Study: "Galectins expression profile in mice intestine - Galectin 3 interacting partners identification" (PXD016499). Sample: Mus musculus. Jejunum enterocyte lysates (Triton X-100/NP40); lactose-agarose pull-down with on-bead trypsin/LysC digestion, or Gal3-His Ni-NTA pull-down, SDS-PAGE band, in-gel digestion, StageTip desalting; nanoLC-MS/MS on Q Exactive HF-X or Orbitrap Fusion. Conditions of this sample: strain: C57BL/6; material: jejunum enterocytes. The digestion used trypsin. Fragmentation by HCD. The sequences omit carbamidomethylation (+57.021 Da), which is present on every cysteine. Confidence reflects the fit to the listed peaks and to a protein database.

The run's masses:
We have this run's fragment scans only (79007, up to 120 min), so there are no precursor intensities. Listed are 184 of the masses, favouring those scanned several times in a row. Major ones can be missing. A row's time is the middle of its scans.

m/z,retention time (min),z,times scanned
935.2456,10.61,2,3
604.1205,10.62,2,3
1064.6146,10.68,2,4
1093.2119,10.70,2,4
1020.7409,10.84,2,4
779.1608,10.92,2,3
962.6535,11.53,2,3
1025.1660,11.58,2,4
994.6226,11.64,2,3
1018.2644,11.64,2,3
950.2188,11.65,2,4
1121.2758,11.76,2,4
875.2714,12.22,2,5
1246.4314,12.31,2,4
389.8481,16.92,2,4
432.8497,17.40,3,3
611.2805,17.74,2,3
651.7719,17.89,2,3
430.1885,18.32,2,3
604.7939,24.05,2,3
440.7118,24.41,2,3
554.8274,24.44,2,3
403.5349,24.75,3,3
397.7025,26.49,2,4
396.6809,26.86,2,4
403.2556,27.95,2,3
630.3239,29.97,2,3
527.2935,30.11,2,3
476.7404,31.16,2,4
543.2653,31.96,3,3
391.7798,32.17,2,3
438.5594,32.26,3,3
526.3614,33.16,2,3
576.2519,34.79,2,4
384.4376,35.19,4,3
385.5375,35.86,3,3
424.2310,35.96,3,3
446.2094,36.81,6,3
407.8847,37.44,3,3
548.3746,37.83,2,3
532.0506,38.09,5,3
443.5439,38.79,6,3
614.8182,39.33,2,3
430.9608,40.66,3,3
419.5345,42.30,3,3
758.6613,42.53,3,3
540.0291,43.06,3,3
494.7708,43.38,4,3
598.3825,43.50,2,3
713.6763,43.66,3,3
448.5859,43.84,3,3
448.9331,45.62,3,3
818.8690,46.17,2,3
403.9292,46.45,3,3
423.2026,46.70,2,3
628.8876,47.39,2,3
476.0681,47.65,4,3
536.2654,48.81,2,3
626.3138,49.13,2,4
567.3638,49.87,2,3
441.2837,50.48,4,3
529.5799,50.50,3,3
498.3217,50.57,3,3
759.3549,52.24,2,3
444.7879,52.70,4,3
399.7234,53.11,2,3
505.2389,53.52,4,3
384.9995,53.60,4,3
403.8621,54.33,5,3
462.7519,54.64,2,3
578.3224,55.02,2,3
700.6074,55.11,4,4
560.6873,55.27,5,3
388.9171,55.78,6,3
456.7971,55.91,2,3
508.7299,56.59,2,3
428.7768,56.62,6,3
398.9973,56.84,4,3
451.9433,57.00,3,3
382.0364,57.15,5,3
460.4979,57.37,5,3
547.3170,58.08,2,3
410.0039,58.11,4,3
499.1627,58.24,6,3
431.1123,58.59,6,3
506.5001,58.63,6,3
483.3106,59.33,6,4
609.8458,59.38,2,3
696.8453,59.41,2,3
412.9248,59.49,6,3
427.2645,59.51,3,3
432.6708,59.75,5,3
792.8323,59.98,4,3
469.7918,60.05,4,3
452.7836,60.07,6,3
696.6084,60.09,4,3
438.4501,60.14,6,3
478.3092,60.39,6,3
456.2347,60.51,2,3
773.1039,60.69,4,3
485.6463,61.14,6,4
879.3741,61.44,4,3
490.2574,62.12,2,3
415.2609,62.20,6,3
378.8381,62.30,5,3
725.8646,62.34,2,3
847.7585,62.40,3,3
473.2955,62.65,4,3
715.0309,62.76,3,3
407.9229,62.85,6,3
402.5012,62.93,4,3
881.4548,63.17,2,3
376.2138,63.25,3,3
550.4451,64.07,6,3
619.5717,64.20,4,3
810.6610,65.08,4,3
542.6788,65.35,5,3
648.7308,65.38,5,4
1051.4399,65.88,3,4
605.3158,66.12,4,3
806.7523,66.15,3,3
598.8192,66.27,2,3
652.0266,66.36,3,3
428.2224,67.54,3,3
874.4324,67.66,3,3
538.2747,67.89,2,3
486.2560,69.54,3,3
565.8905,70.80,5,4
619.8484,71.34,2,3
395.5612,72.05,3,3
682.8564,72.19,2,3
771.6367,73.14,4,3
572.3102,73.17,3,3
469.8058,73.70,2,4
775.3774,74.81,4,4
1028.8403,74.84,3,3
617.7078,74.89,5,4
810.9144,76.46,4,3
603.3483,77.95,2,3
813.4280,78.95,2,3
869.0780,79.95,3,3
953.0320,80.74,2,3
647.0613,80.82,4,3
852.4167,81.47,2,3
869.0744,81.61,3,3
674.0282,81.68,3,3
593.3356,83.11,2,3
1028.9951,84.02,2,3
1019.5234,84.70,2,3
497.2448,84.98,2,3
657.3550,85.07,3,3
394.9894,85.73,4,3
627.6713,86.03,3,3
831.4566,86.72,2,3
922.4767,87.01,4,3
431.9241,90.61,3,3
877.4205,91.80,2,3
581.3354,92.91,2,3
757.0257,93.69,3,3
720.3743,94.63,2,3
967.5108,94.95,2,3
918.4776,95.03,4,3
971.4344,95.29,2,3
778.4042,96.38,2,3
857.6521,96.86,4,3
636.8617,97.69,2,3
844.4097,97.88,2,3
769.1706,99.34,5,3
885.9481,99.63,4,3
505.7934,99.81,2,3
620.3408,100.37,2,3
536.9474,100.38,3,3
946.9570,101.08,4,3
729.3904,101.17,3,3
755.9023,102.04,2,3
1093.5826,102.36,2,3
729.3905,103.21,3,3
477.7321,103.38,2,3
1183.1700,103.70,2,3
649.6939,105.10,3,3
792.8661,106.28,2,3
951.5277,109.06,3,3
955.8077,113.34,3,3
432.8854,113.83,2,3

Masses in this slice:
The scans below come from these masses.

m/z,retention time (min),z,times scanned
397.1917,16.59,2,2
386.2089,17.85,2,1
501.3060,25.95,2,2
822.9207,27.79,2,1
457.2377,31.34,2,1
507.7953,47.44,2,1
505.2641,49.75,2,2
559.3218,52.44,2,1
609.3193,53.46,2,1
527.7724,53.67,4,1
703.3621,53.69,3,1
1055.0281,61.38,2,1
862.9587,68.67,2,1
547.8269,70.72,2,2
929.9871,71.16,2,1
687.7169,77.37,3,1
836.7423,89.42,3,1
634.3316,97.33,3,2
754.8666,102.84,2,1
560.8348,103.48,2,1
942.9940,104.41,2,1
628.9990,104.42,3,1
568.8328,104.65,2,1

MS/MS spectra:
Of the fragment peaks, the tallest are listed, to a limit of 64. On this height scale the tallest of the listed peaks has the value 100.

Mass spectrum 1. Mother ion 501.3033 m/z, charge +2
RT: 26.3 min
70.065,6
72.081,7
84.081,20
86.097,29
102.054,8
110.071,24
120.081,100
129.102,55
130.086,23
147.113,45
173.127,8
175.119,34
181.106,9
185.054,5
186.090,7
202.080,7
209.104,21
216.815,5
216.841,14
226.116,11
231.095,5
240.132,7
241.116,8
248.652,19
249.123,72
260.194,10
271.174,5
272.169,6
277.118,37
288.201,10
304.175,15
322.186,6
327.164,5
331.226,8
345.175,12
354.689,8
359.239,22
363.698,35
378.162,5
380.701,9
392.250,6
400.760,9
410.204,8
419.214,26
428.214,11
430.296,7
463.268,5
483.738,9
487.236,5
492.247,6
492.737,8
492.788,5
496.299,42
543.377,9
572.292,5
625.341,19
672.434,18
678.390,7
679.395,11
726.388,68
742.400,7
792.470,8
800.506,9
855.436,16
What it could be:
* SNKEIVAIK | 0.99
Matched peaks:
ion	m/z
y(1)-H2O	129.102
y(1)	147.113
imm(L/I)	86.097
y(1)-NH3	130.086
imm(K-NH3)	84.081
y(2)	260.194
y(5)	543.377
y(7)²⁺	400.760
y(7)	800.506
imm(E)	102.054
y(3)	331.226
b(2)	202.080
y(4)	430.296
imm(V)	72.081
b(7)	742.400
y(7)-NH3²⁺	392.250
b(2)-NH3	185.054
b(5)	572.292
precursor-NH3²⁺	492.788

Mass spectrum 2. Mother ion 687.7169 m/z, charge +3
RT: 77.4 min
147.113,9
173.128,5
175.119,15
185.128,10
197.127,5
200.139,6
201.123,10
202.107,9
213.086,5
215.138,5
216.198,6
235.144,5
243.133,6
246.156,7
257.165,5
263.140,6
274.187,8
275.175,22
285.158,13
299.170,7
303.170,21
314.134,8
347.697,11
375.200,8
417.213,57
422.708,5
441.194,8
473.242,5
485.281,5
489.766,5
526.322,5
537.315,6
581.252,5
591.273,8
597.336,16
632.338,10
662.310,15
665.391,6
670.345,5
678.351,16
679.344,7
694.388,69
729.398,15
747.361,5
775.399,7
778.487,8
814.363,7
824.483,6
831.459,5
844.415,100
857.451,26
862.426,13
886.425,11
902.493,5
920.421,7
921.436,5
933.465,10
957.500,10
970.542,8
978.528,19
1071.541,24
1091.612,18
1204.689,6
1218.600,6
What it could be:
* DPTPSKPVVGIIYPPPEVR | 0.99
Matched peaks:
ion	m/z
y(6)	694.388
y(7)	857.451
b(10)	978.528
b(11)	1091.612
y(5)	597.336
y(1)	175.119
y(6)²⁺	347.697
y(8)	970.542
b(3)	314.134
y(2)	274.187
y(5)²⁺	299.170
b(12)	1204.689
b(2)	213.086
b(10)²⁺	489.766

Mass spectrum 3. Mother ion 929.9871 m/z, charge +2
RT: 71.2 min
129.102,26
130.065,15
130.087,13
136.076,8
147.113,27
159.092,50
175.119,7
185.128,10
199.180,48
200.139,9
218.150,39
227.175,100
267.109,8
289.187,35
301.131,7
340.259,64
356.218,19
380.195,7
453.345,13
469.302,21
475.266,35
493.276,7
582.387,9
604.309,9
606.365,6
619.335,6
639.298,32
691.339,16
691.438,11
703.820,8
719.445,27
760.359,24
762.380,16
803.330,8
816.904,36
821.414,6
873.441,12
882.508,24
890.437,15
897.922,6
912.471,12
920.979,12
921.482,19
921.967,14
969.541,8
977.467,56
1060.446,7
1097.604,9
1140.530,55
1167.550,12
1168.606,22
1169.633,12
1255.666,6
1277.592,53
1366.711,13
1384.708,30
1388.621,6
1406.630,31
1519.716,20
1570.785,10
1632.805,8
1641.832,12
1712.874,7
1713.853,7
What it could be:
* LIILEHYSQASEWAAK | 0.99
Matched peaks:
ion	m/z
b(2)	227.175
b(3)	340.259
y(9)	977.467
y(10)	1140.530
y(11)	1277.592
imm(W)	159.092
a(2)	199.180
y(2)	218.150
y(14)²⁺	816.904
y(3)	289.187
y(4)	475.266
y(11)²⁺	639.298
y(12)	1406.630
b(12)	1384.708
b(6)	719.445
y(1)	147.113
y(1)-H2O	129.102
b(7)	882.508
y(13)²⁺	760.359
internal-IILE	469.302
y(13)	1519.716
precursor-NH3²⁺	921.482
internal-ILE	356.218
y(7)	762.380
y(6)	691.339
y(8)	890.437
b(4)	453.345
y(1)-NH3	130.087
b(12)-H2O	1366.711
precursor-H2O²⁺	920.979
y(15)²⁺	873.441
b(14)	1641.832
b(13)	1570.785
b(9)	1097.604
b(5)	582.387
y(5)	604.309
y(2)-H2O	200.139
y(14)	1632.805
b(8)	969.541
y(12)²⁺	703.820
internal-EH	267.109
imm(Y)	136.076
internal-LEH	380.195
internal-ILEH	493.276
b(15)	1712.874
internal-HY	301.131
b(14)²⁺	821.414
b(11)-H2O²⁺	619.335
b(11)	1255.666
y(12)-H2O	1388.621

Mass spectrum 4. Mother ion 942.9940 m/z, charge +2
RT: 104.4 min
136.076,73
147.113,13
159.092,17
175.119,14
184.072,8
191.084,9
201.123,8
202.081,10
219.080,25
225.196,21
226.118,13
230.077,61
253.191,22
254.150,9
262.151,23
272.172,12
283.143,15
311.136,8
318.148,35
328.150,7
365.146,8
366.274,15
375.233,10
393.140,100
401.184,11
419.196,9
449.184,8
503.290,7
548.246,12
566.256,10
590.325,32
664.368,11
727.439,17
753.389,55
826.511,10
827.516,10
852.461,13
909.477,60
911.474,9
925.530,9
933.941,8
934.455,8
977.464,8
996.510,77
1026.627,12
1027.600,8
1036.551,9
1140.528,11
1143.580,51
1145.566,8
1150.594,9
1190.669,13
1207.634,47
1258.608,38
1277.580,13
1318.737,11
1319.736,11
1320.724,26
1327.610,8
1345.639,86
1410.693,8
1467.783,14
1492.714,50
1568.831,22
What it could be:
* (+26.02)-LIILEHYSQASEWAAK | 0.40
Matched peaks:
ion	m/z
imm(Y)	136.076
b(2)	253.191
a(2)	225.196
imm(W)	159.092
b(3)	366.274
y(1)	147.113
y(11)	1277.580
y(10)	1140.528
y(2)-NH3	201.123
y(9)	977.464

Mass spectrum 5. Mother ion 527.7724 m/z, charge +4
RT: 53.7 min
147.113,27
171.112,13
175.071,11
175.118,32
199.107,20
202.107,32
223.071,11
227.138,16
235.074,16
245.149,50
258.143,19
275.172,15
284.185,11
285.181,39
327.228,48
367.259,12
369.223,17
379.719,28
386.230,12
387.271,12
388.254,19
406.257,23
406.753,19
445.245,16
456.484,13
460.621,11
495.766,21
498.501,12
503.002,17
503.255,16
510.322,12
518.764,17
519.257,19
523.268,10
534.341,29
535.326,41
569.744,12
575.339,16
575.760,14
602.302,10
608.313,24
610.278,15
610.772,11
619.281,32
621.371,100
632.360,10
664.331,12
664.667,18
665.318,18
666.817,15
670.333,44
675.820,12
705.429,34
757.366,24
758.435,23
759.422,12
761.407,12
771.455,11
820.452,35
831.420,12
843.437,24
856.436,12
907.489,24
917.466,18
What it could be:
* VGEHNGGRDLDSLHSFVLR | 0.99
Matched peaks:
ion	m/z
y(5)	621.371
y(18)³⁺	670.333
b(12)²⁺	619.281
y(1)	175.118
y(4)	534.341
y(6)²⁺	379.719
y(16)³⁺	608.313
y(15)²⁺	843.437
y(6)	758.435
a(3)	258.143
y(18)⁴⁺	503.002
y(18)⁴⁺ 13C	503.255
b(12)-H2O²⁺	610.278
b(13)-H2O²⁺	666.817
b(11)²⁺	575.760
y(16)⁴⁺	456.484
y(3)	387.271
b(13)²⁺	675.820
b(12)-NH3²⁺	610.772
precursor-H2O⁴⁺	523.268
Another precursor seems to contribute: M(+15.99)SDGLFLQK, charge 2, m/z 527.77; its peaks: y(1) 147.113, b(2) 235.074, y(2) 275.172, y(3) 388.254, y(4) 535.326, y(6) 705.429, y(7) 820.452, y(8) 907.489

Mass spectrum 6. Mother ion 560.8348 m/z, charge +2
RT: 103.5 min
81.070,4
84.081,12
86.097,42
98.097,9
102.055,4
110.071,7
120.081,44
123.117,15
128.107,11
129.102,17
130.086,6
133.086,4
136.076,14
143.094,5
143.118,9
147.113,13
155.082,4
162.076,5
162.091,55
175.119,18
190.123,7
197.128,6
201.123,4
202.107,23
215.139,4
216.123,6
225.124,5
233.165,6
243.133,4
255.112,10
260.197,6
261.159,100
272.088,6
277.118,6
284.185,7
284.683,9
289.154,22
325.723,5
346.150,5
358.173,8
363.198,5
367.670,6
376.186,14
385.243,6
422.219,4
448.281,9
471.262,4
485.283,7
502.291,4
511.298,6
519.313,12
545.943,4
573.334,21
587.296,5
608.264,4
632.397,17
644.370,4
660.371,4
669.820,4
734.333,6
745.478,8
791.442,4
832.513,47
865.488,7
What it could be:
* (+26.02)-VYSILASTLK | 0.80
Matched peaks:
ion	m/z
a(2)	261.159
y(8)	832.513
imm(L/I)	86.097
b(2)	289.154
y(6)	632.397
y(1)-H2O	129.102
b(3)	376.186
imm(Y)	136.076
y(1)	147.113
y(5)	519.313
imm(K-NH3)	84.081
a(1)	98.097
y(4)	448.281
b(3)-H2O	358.173
y(7)	745.478
internal-TL-H2O	197.128
internal-SILA	385.243
y(2)	260.197
y(1)-NH3	130.086
internal-SI	201.123
b(4)-H2O	471.262
internal-TL	215.139
y(5)-NH3	502.291

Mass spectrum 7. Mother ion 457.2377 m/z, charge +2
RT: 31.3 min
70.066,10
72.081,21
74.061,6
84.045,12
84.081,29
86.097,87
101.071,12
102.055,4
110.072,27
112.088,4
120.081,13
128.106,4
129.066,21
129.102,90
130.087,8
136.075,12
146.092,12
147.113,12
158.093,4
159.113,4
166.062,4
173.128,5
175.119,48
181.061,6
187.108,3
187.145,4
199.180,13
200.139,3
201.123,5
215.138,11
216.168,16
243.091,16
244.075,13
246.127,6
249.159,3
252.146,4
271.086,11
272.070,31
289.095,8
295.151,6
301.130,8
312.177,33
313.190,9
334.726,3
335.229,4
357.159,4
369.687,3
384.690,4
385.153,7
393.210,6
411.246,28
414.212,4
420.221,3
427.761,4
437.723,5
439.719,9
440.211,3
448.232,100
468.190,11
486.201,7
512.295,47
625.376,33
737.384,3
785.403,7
What it could be:
* QCLTVHR | 0.99
Matched peaks:
ion	m/z
precursor-H2O²⁺	448.232
imm(L/I)	86.097
y(1)	175.119
y(4)	512.295
y(2)	312.177
y(5)	625.376
b(2)-NH3	272.070
y(3)	411.246
imm(H)	110.072
imm(V)	72.081
imm(Q-NH3)	84.045
a(1)	101.071
internal-LT	215.138
b(2)-H2O	271.086
y(5)²⁺	313.190
b(2)	289.095
b(3)-NH3	385.153
y(6)	785.403
b(4)-NH3	486.201
y(6)²⁺	393.210
imm(T)	74.061
y(2)-NH3	295.151
internal-TV-CO	173.128
internal-TV	201.123
y(1)-NH3	158.093
imm(R-NH3)	112.088
internal-LT-CO	187.145
y(6)-NH3²⁺	384.690

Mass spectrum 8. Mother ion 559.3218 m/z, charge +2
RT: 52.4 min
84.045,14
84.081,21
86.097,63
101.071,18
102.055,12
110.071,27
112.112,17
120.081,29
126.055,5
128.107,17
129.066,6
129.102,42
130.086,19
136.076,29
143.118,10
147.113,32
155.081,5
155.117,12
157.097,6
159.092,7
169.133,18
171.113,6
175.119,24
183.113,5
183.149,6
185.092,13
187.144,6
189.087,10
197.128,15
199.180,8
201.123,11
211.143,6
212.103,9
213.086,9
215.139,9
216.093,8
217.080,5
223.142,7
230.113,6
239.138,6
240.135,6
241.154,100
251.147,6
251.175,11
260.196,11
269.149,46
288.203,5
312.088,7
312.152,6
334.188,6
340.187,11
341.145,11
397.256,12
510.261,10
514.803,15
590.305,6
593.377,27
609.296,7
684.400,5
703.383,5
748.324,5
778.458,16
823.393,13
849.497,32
What it could be:
* (+26.02)-ELAGQPVHLK | 0.85
Matched peaks:
ion	m/z
a(2)	241.154
imm(L/I)	86.097
b(2)	269.149
y(1)-H2O	129.102
y(8)	849.497
y(1)	147.113
y(5)	593.377
imm(H)	110.071
imm(K-NH3)	84.081
y(1)-NH3	130.086
imm(Q)	101.071
internal-PV-CO	169.133
y(7)	778.458
internal-PV	197.128
imm(E-H2O)	84.045
imm(E)	102.055
y(3)	397.256
y(2)	260.196
b(3)	340.187
internal-AG	129.066
internal-PVH	334.188
b(7)-H2O	703.383

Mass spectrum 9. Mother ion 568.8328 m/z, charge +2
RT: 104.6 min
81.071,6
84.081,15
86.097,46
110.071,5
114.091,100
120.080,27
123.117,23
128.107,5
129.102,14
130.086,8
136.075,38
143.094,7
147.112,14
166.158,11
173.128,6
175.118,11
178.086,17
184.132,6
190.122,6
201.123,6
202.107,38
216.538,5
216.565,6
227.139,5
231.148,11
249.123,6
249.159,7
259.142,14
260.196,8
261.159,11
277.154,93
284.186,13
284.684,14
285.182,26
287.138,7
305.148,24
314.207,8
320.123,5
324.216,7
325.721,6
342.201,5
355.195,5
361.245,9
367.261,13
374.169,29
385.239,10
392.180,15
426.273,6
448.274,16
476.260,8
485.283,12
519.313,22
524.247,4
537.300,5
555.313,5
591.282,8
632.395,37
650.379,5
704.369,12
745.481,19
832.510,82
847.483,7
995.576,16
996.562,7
What it could be:
* (+42.01)-VYSILASTLK | 0.80
Matched peaks:
ion	m/z
a(1)	114.091
a(2)	277.154
y(8)	832.510
imm(L/I)	86.097
imm(Y)	136.075
y(6)	632.395
b(3)-H2O	374.169
b(2)	305.148
y(5)	519.313
y(7)	745.481
y(9)	995.576
y(4)	448.274
imm(K-NH3)	84.081
b(3)	392.180
y(1)-H2O	129.102
y(1)	147.112
y(3)	361.245
internal-SIL	314.207
y(1)-NH3	130.086
y(2)	260.196
b(2)-H2O	287.138
internal-SI-CO	173.128
internal-SI	201.123

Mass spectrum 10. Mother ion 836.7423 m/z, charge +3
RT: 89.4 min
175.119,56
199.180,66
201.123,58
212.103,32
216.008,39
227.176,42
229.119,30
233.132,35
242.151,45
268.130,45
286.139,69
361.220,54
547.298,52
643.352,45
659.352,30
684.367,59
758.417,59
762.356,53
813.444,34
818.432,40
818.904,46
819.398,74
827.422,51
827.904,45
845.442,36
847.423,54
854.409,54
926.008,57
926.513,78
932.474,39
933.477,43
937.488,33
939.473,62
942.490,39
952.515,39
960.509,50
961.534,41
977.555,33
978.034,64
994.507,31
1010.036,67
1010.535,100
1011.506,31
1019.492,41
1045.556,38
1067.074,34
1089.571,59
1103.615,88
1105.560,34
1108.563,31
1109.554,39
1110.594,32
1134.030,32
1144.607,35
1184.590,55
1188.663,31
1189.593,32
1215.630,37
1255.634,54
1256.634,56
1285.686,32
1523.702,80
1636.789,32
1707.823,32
What it could be:
* AAVGTACGLALGNYNDLYHWSVR | 0.99
Matched peaks:
ion	m/z
y(12)	1523.702
y(16)²⁺	939.473
y(5)	684.367
y(1)	175.119
y(3)	361.220
y(14)²⁺	854.409
y(6)	847.423
y(12)²⁺	762.356
y(4)	547.298
y(7)	960.509
y(13)²⁺	818.904
b(3)	242.151
y(17)²⁺	1019.492
y(7)-H2O	942.490
y(9)	1189.593
y(20)²⁺	1134.030
y(14)	1707.823
y(13)	1636.789

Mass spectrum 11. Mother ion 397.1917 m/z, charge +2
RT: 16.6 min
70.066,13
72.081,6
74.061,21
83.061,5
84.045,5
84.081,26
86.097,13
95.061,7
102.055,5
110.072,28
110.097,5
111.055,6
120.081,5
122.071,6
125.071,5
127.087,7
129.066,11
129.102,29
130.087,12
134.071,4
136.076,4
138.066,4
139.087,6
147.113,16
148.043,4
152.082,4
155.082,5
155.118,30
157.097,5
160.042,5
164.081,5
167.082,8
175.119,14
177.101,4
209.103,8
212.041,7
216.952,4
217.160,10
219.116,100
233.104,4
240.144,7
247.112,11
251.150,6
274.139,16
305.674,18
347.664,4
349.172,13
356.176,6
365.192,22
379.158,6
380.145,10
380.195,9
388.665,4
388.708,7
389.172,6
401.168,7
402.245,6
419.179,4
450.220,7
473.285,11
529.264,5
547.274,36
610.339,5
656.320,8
What it could be:
* M(+15.99)VPTSDK | 0.99
Matched peaks:
ion	m/z
a(2)	219.116
y(5)	547.274
y(1)-H2O	129.102
imm(K-NH3)	84.081
precursor-CH4SO²⁺	365.192
imm(T)	74.061
y(5)²⁺	274.139
y(1)	147.113
imm(P)	70.066
y(3)	349.172
y(1)-NH3	130.087
b(2)	247.112
y(4)	450.220
internal-PTSD	401.168
imm(V)	72.081
y(5)-H2O	529.264

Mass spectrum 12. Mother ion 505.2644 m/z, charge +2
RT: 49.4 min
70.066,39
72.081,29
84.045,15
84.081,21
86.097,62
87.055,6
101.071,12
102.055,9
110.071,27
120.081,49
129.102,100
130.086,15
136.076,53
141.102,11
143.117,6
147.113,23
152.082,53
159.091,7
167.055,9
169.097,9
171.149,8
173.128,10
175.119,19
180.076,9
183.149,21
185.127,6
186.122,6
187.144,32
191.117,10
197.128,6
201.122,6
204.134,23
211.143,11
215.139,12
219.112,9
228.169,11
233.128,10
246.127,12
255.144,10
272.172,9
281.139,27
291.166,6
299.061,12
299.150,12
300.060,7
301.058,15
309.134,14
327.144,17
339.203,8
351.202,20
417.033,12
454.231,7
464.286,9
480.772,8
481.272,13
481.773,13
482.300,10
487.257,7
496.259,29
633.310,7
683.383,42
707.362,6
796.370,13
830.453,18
What it could be:
* (+42.01)-HFSNPIPR | 0.75
Matched peaks:
ion	m/z
imm(L/I)	86.097
a(1)	152.082
imm(F)	120.081
y(6)	683.383
imm(P)	70.066
precursor-H2O²⁺	496.259
imm(H)	110.071
y(1)	175.119
y(7)	830.453
b(2)	327.144
b(2)-H2O	309.134
a(2)	299.150
y(2)-NH3	255.144
y(2)	272.172
b(1)	180.076
imm(N)	87.055

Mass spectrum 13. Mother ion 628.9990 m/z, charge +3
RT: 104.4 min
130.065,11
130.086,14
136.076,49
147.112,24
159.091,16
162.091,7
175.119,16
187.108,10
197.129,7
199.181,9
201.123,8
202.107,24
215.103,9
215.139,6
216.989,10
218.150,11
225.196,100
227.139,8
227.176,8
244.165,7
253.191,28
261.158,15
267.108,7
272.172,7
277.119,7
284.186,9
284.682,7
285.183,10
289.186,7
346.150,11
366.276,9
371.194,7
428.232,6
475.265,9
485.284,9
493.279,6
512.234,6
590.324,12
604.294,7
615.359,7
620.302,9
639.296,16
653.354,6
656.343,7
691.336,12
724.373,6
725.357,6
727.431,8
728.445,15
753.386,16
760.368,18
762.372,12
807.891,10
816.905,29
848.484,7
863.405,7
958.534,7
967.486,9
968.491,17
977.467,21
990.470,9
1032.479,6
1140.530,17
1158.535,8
Against scan 3, the neutral mass is about 26.02 Da heavier. The peaks in common include scan 3's y(4), y(6), y(7), y(9), y(10), y(11)²⁺, y(13)²⁺ and y(14)²⁺. Moved by the same mass: that scan's b(2) to 253.191, b(3) to 366.276.
What it could be:
* (+26.02)-LIILEHYSQASEWAAK | 0.85
Matched peaks:
ion	m/z
a(2)	225.196
imm(Y)	136.076
y(14)²⁺	816.905
b(2)	253.191
y(1)	147.112
y(9)	977.467
y(13)²⁺	760.368
y(10)	1140.530
imm(W)	159.091
y(11)²⁺	639.296
y(1)-NH3	130.086
y(7)	762.372
y(6)	691.336
y(2)	218.150
y(14)-H2O²⁺	807.891
internal-II-CO	199.181
y(4)	475.265
b(3)	366.276
y(2)-NH3	201.123
internal-II	227.176
y(3)	289.186
internal-EH	267.108
internal-ILEH	493.279

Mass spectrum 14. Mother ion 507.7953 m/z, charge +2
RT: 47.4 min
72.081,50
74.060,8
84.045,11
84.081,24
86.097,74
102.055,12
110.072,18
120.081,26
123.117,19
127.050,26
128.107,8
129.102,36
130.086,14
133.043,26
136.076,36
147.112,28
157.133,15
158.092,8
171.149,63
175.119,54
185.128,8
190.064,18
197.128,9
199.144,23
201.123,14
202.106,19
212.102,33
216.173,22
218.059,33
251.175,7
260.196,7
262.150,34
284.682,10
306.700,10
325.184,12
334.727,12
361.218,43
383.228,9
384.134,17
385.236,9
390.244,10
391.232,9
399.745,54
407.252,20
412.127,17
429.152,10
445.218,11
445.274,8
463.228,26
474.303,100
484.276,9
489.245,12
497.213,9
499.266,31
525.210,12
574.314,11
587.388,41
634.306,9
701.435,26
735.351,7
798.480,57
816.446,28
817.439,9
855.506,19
What it could be:
* VVELEGQLK | 0.99
Matched peaks:
ion	m/z
imm(L/I)	86.097
a(2)	171.149
imm(V)	72.081
y(1)-H2O	129.102
y(1)	147.112
y(7)	816.446
imm(K-NH3)	84.081
b(2)	199.144
y(1)-NH3	130.086
imm(E)	102.055
imm(E-H2O)	84.045
y(5)	574.314
y(4)	445.274
y(2)	260.196
Another precursor seems to contribute: CGPNILVSR, charge 2, m/z 508.27; its peaks: y(1) 175.119, b(2) 218.059, y(2) 262.150, y(3) 361.218, b(4) 429.152, y(4) 474.303, y(5) 587.388, y(7) 798.480, y(8) 855.506

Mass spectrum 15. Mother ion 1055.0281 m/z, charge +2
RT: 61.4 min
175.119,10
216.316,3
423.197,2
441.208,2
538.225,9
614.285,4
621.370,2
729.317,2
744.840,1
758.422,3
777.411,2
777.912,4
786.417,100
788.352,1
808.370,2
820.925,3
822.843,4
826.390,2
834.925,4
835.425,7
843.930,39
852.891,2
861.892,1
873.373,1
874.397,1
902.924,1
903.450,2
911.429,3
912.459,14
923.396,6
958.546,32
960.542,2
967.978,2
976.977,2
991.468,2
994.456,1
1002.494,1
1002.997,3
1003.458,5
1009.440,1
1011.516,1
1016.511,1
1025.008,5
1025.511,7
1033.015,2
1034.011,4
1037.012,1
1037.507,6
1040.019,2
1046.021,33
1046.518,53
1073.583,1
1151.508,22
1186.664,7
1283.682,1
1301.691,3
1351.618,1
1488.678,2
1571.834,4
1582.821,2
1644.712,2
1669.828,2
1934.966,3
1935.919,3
Relative to scan 5, this peptide measures about 0.98 Da heavier. Shared peaks include scan 5's y(1), y(5) and y(6). Moved by the same mass, divided by the ion's charge: that scan's y(15)²⁺ to 843.930.
What it could be:
* VGEHN(+0.98)GGRDLDSLHSFVLR | 0.99
Matched peaks:
ion	m/z
y(14)²⁺	786.417
precursor-NH3²⁺	1046.518
y(15)²⁺	843.930
precursor-H2O²⁺	1046.021
y(8)	958.546
b(11)	1151.508
y(16)²⁺	912.459
y(1)	175.119
b(5)	538.225
y(15)-NH3²⁺	835.425
y(10)	1186.664
b(9)	923.396
y(14)	1571.834
y(15)-H2O²⁺	834.925
y(14)-NH3²⁺	777.912
y(11)	1301.691
b(17)²⁺	911.429
y(6)	758.422
y(17)-NH3	1935.919
b(8)	808.370
y(14)-H2O²⁺	777.411
y(16)-H2O²⁺	903.450
b(4)	423.197
b(14)	1488.678
b(18)²⁺	967.978
y(17)²⁺	976.977
y(5)	621.370
y(15)-NH3	1669.828
b(16)-H2O²⁺	852.891
b(13)	1351.618
b(17)-NH3²⁺	902.924
y(11)-H2O	1283.682
b(16)²⁺	861.892
b(15)²⁺	788.352
y(9)	1073.583
b(14)²⁺	744.840

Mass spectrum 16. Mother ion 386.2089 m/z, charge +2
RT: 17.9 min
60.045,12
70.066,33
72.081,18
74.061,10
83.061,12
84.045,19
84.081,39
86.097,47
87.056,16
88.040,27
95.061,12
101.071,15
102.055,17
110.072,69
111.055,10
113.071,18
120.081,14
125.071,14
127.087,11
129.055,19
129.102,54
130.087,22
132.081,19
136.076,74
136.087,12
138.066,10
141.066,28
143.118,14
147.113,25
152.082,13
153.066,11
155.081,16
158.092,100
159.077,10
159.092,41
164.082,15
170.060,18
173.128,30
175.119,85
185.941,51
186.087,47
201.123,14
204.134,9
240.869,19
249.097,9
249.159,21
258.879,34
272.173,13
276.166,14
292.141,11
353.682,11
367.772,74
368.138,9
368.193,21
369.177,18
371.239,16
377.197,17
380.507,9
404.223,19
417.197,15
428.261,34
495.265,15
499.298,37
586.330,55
What it could be:
* NASAGPVR | 0.99
Matched peaks:
ion	m/z
a(2)	158.092
y(1)	175.119
y(6)	586.330
b(2)	186.087
y(5)	499.298
y(4)	428.261
imm(P)	70.066
imm(V)	72.081
a(1)	87.056
y(3)	371.239
imm(S)	60.045

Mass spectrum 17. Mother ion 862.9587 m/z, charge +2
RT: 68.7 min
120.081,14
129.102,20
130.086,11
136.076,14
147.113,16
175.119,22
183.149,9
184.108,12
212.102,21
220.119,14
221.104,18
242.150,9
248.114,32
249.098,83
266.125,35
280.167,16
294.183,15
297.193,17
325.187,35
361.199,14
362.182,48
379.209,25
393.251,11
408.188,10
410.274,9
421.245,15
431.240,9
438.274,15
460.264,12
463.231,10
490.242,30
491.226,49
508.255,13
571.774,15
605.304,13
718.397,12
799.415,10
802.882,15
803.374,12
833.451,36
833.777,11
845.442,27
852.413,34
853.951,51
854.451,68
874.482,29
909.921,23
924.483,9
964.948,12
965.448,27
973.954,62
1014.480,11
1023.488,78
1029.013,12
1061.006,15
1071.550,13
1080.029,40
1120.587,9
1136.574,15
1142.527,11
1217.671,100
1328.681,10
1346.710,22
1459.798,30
What it could be:
* QHLEPFVGVLSSHFK | 0.99
Matched peaks:
ion	m/z
y(11)	1217.671
b(2)-NH3	249.098
precursor-NH3²⁺	854.451
precursor-H2O²⁺	853.951
b(4)-NH3	491.226
b(3)-NH3	362.182
b(2)	266.125
b(2)-H2O	248.114
y(13)	1459.798
b(4)-H2O	490.242
y(8)	874.482
b(3)	379.209
y(12)	1346.710
y(1)-H2O	129.102
y(1)	147.113
y(2)	294.183
b(3)-H2O	361.199
imm(F)	120.081
b(5)	605.304
b(4)	508.255
y(6)	718.397
y(1)-NH3	130.086
y(3)	431.240

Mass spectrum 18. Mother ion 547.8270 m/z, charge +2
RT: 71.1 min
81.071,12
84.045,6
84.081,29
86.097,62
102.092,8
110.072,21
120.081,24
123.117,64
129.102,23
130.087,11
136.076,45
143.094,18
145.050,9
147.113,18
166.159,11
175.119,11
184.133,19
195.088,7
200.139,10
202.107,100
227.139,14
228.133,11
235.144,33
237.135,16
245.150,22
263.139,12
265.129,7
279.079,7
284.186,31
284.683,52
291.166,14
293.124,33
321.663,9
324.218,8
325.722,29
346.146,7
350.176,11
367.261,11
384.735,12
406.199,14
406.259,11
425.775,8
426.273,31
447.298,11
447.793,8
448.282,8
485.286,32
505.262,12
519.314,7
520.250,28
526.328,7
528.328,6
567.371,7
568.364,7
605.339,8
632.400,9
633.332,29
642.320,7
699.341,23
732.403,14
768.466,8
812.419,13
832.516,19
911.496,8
What it could be:
* VYSILASTLK | 0.99
Matched peaks:
ion	m/z
imm(L/I)	86.097
imm(Y)	136.076
a(2)	235.144
imm(K-NH3)	84.081
y(1)-H2O	129.102
y(8)	832.516
y(1)	147.113
b(2)	263.139
b(3)	350.176
y(1)-NH3	130.087
y(6)	632.400
y(4)	448.282
y(5)	519.314

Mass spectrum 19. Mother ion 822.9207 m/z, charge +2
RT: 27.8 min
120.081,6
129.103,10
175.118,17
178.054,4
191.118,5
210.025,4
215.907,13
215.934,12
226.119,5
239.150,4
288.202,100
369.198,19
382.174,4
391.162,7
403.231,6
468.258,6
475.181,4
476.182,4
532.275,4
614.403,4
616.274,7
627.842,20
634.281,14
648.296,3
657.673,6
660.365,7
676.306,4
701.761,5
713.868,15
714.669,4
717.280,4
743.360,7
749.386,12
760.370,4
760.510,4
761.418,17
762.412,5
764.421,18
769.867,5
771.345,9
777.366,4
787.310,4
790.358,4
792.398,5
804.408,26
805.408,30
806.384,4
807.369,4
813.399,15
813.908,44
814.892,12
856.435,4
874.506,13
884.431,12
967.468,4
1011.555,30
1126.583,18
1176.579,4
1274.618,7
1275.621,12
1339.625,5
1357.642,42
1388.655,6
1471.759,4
What it could be:
* FAGDKDHLTKEDLR | 0.99
Matched peaks:
ion	m/z
y(2)	288.202
precursor-H2O²⁺	813.908
b(12)	1357.642
y(8)	1011.555
y(10)²⁺	627.842
y(9)	1126.583
y(1)	175.118
y(6)	761.418
y(12)²⁺	713.868
b(6)	634.281
y(7)	874.506
b(8)	884.431
y(13)²⁺	749.386
b(7)	771.345
y(5)	660.365
b(6)-H2O	616.274
b(4)	391.162
y(3)	403.231
imm(F)	120.081
b(12)-H2O	1339.625
a(2)	191.118
a(8)	856.435
y(4)	532.275
b(9)-H2O	967.468

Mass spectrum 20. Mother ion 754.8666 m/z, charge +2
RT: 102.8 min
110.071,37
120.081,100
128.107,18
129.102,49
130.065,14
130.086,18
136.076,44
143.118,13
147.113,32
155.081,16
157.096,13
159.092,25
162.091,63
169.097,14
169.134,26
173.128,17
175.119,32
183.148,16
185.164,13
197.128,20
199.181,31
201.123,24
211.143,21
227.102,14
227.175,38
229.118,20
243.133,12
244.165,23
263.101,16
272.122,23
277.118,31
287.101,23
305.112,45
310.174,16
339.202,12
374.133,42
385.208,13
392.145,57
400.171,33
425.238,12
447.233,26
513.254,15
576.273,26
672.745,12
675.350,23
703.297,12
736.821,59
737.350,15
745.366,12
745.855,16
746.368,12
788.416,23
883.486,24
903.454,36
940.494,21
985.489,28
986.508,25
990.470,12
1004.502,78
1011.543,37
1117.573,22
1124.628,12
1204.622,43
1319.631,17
What it could be:
* (+42.01)-FDSLTDLVEHYK | 0.85
Matched peaks:
ion	m/z
imm(F)	120.081
y(8)	1004.502
a(1)	162.091
b(3)	392.145
y(1)-H2O	129.102
b(2)	305.112
imm(Y)	136.076
y(10)	1204.622
b(3)-H2O	374.133
imm(H)	110.071
y(7)	903.454
y(1)	147.113
a(2)	277.118
y(3)	447.233
y(4)	576.273
y(8)-H2O	986.508
internal-SL	201.123
y(5)	675.350
b(2)-H2O	287.101
y(6)	788.416
y(9)	1117.573
internal-DL	229.118
y(1)-NH3	130.086
y(11)	1319.631
internal-SL-CO	173.128
precursor-H2O²⁺	745.855
y(2)	310.174
precursor-NH3²⁺	746.368
b(6)-H2O	703.297

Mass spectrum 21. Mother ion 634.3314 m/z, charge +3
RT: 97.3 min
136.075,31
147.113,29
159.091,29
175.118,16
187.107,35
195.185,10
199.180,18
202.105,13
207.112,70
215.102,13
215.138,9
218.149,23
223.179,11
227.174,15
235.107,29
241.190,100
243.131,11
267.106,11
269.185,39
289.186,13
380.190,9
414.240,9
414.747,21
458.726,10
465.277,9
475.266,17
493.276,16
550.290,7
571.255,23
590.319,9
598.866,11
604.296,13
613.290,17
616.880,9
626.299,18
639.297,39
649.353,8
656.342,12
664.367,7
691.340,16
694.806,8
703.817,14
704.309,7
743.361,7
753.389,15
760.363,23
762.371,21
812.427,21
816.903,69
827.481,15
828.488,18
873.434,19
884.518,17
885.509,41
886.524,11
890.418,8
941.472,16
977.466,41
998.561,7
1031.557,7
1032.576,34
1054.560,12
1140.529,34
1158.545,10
Against scan 3, the neutral mass is about 42.01 Da heavier. The peaks in common include that scan's y(6), y(7), y(9), y(10), y(11)²⁺, y(12)²⁺, y(13)²⁺ and y(14)²⁺. Moved by the same mass: that scan's b(2) to 269.185.
What it could be:
* (+42.01)-LIILEHYSQASEWAAK | 0.70
Matched peaks:
ion	m/z
a(2)	241.190
y(14)²⁺	816.903
y(9)	977.466
b(2)	269.185
y(11)²⁺	639.297
y(10)	1140.529
imm(Y)	136.075
imm(W)	159.091
y(1)	147.113
y(13)²⁺	760.363
y(2)	218.149
y(7)	762.371
internal-II-CO	199.180
y(4)	475.266
internal-ILEH	493.276
y(6)	691.340
internal-II	227.174
y(12)²⁺	703.817
y(3)	289.186
internal-EH	267.106
internal-LE	243.131
internal-LE-CO	215.138
internal-LEH	380.190

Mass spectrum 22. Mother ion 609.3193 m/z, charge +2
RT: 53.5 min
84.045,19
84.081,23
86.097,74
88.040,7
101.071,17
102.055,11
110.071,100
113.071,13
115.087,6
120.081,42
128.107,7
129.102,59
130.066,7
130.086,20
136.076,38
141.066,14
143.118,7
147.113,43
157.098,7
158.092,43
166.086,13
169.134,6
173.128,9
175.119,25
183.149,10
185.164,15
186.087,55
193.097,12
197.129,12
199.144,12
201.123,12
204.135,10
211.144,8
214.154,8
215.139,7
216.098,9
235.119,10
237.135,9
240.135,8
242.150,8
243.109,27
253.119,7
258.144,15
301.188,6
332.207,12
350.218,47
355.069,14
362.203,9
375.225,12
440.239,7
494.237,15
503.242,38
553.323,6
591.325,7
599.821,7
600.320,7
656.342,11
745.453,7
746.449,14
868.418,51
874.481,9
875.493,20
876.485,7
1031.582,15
What it could be:
* LVHPDFFSQK | 0.99
Matched peaks:
ion	m/z
imm(H)	110.071
imm(L/I)	86.097
y(1)-H2O	129.102
y(7)	868.418
b(3)	350.218
y(1)	147.113
imm(F)	120.081
y(8)²⁺	503.242
imm(K-NH3)	84.081
y(1)-NH3	130.086
imm(Q-NH3)	84.045
imm(Q)	101.071
y(2)-NH3	258.144
a(2)	185.164
y(8)-H2O²⁺	494.237
b(3)-H2O	332.207
y(5)	656.342
internal-HP	235.119
internal-SQ	216.098
y(3)	362.203
internal-VH	237.135
imm(D)	88.040

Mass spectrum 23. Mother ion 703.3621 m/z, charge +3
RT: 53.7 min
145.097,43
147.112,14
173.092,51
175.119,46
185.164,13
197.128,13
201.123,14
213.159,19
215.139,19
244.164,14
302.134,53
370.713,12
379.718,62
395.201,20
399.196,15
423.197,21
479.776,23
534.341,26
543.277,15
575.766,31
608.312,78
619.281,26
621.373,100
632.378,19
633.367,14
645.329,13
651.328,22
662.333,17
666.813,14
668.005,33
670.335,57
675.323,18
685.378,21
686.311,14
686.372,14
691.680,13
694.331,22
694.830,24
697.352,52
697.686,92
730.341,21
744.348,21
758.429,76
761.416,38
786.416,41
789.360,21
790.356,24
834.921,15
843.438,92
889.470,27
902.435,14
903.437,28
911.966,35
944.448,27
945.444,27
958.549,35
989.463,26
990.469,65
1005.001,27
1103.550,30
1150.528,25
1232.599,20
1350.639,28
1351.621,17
Same neutral mass as scan 5, in a different charge state and at about the same time. The peaks in common include that scan's y(1), y(4), y(5), y(6), y(6)²⁺, y(15)²⁺, y(16)³⁺ and y(18)³⁺.
What it could be:
* VGEHNGGRDLDSLHSFVLR | 0.99
Matched peaks:
ion	m/z
y(5)	621.373
y(15)²⁺	843.438
precursor-NH3³⁺	697.686
y(16)³⁺	608.312
y(6)	758.429
y(6)²⁺	379.718
y(18)³⁺	670.335
precursor-H2O³⁺	697.352
y(1)	175.119
y(14)²⁺	786.416
y(16)²⁺	911.966
y(8)	958.549
b(11)²⁺	575.766
b(13)	1350.639
y(18)²⁺	1005.001
b(12)²⁺	619.281
y(4)	534.341
b(11)	1150.528
b(8)-NH3	790.356
y(8)²⁺	479.776
y(17)³⁺	651.328
b(14)²⁺	744.348
b(4)	423.197
a(4)	395.201
internal-VL	213.159
y(15)-NH3²⁺	834.921
b(17)-NH3²⁺	902.435
internal-SL	201.123
b(13)-H2O²⁺	666.813
internal-VL-CO	185.164
y(6)-H2O²⁺	370.713

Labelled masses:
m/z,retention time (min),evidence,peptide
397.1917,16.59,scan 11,M(+15.99)VPTSDK
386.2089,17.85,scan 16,NASAGPVR
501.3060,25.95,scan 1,SNKEIVAIK
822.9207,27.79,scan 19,FAGDKDHLTKEDLR
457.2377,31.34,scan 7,QCLTVHR
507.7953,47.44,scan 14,VVELEGQLK
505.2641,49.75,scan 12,(+42.01)-HFSNPIPR (uncertain)
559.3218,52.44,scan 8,(+26.02)-ELAGQPVHLK
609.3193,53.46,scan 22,LVHPDFFSQK
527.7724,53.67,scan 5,VGEHNGGRDLDSLHSFVLR
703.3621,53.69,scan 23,VGEHNGGRDLDSLHSFVLR
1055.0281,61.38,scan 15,VGEHN(+0.98)GGRDLDSLHSFVLR
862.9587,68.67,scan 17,QHLEPFVGVLSSHFK
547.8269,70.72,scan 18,VYSILASTLK
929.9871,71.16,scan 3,LIILEHYSQASEWAAK
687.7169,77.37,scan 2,DPTPSKPVVGIIYPPPEVR
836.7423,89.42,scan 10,AAVGTACGLALGNYNDLYHWSVR
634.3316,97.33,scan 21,(+42.01)-LIILEHYSQASEWAAK (uncertain)
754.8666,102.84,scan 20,(+42.01)-FDSLTDLVEHYK
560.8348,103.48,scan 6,(+26.02)-VYSILASTLK (uncertain)
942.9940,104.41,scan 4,(+26.02)-LIILEHYSQASEWAAK (only a guess)
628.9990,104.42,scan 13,(+26.02)-LIILEHYSQASEWAAK
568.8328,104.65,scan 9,(+42.01)-VYSILASTLK (uncertain)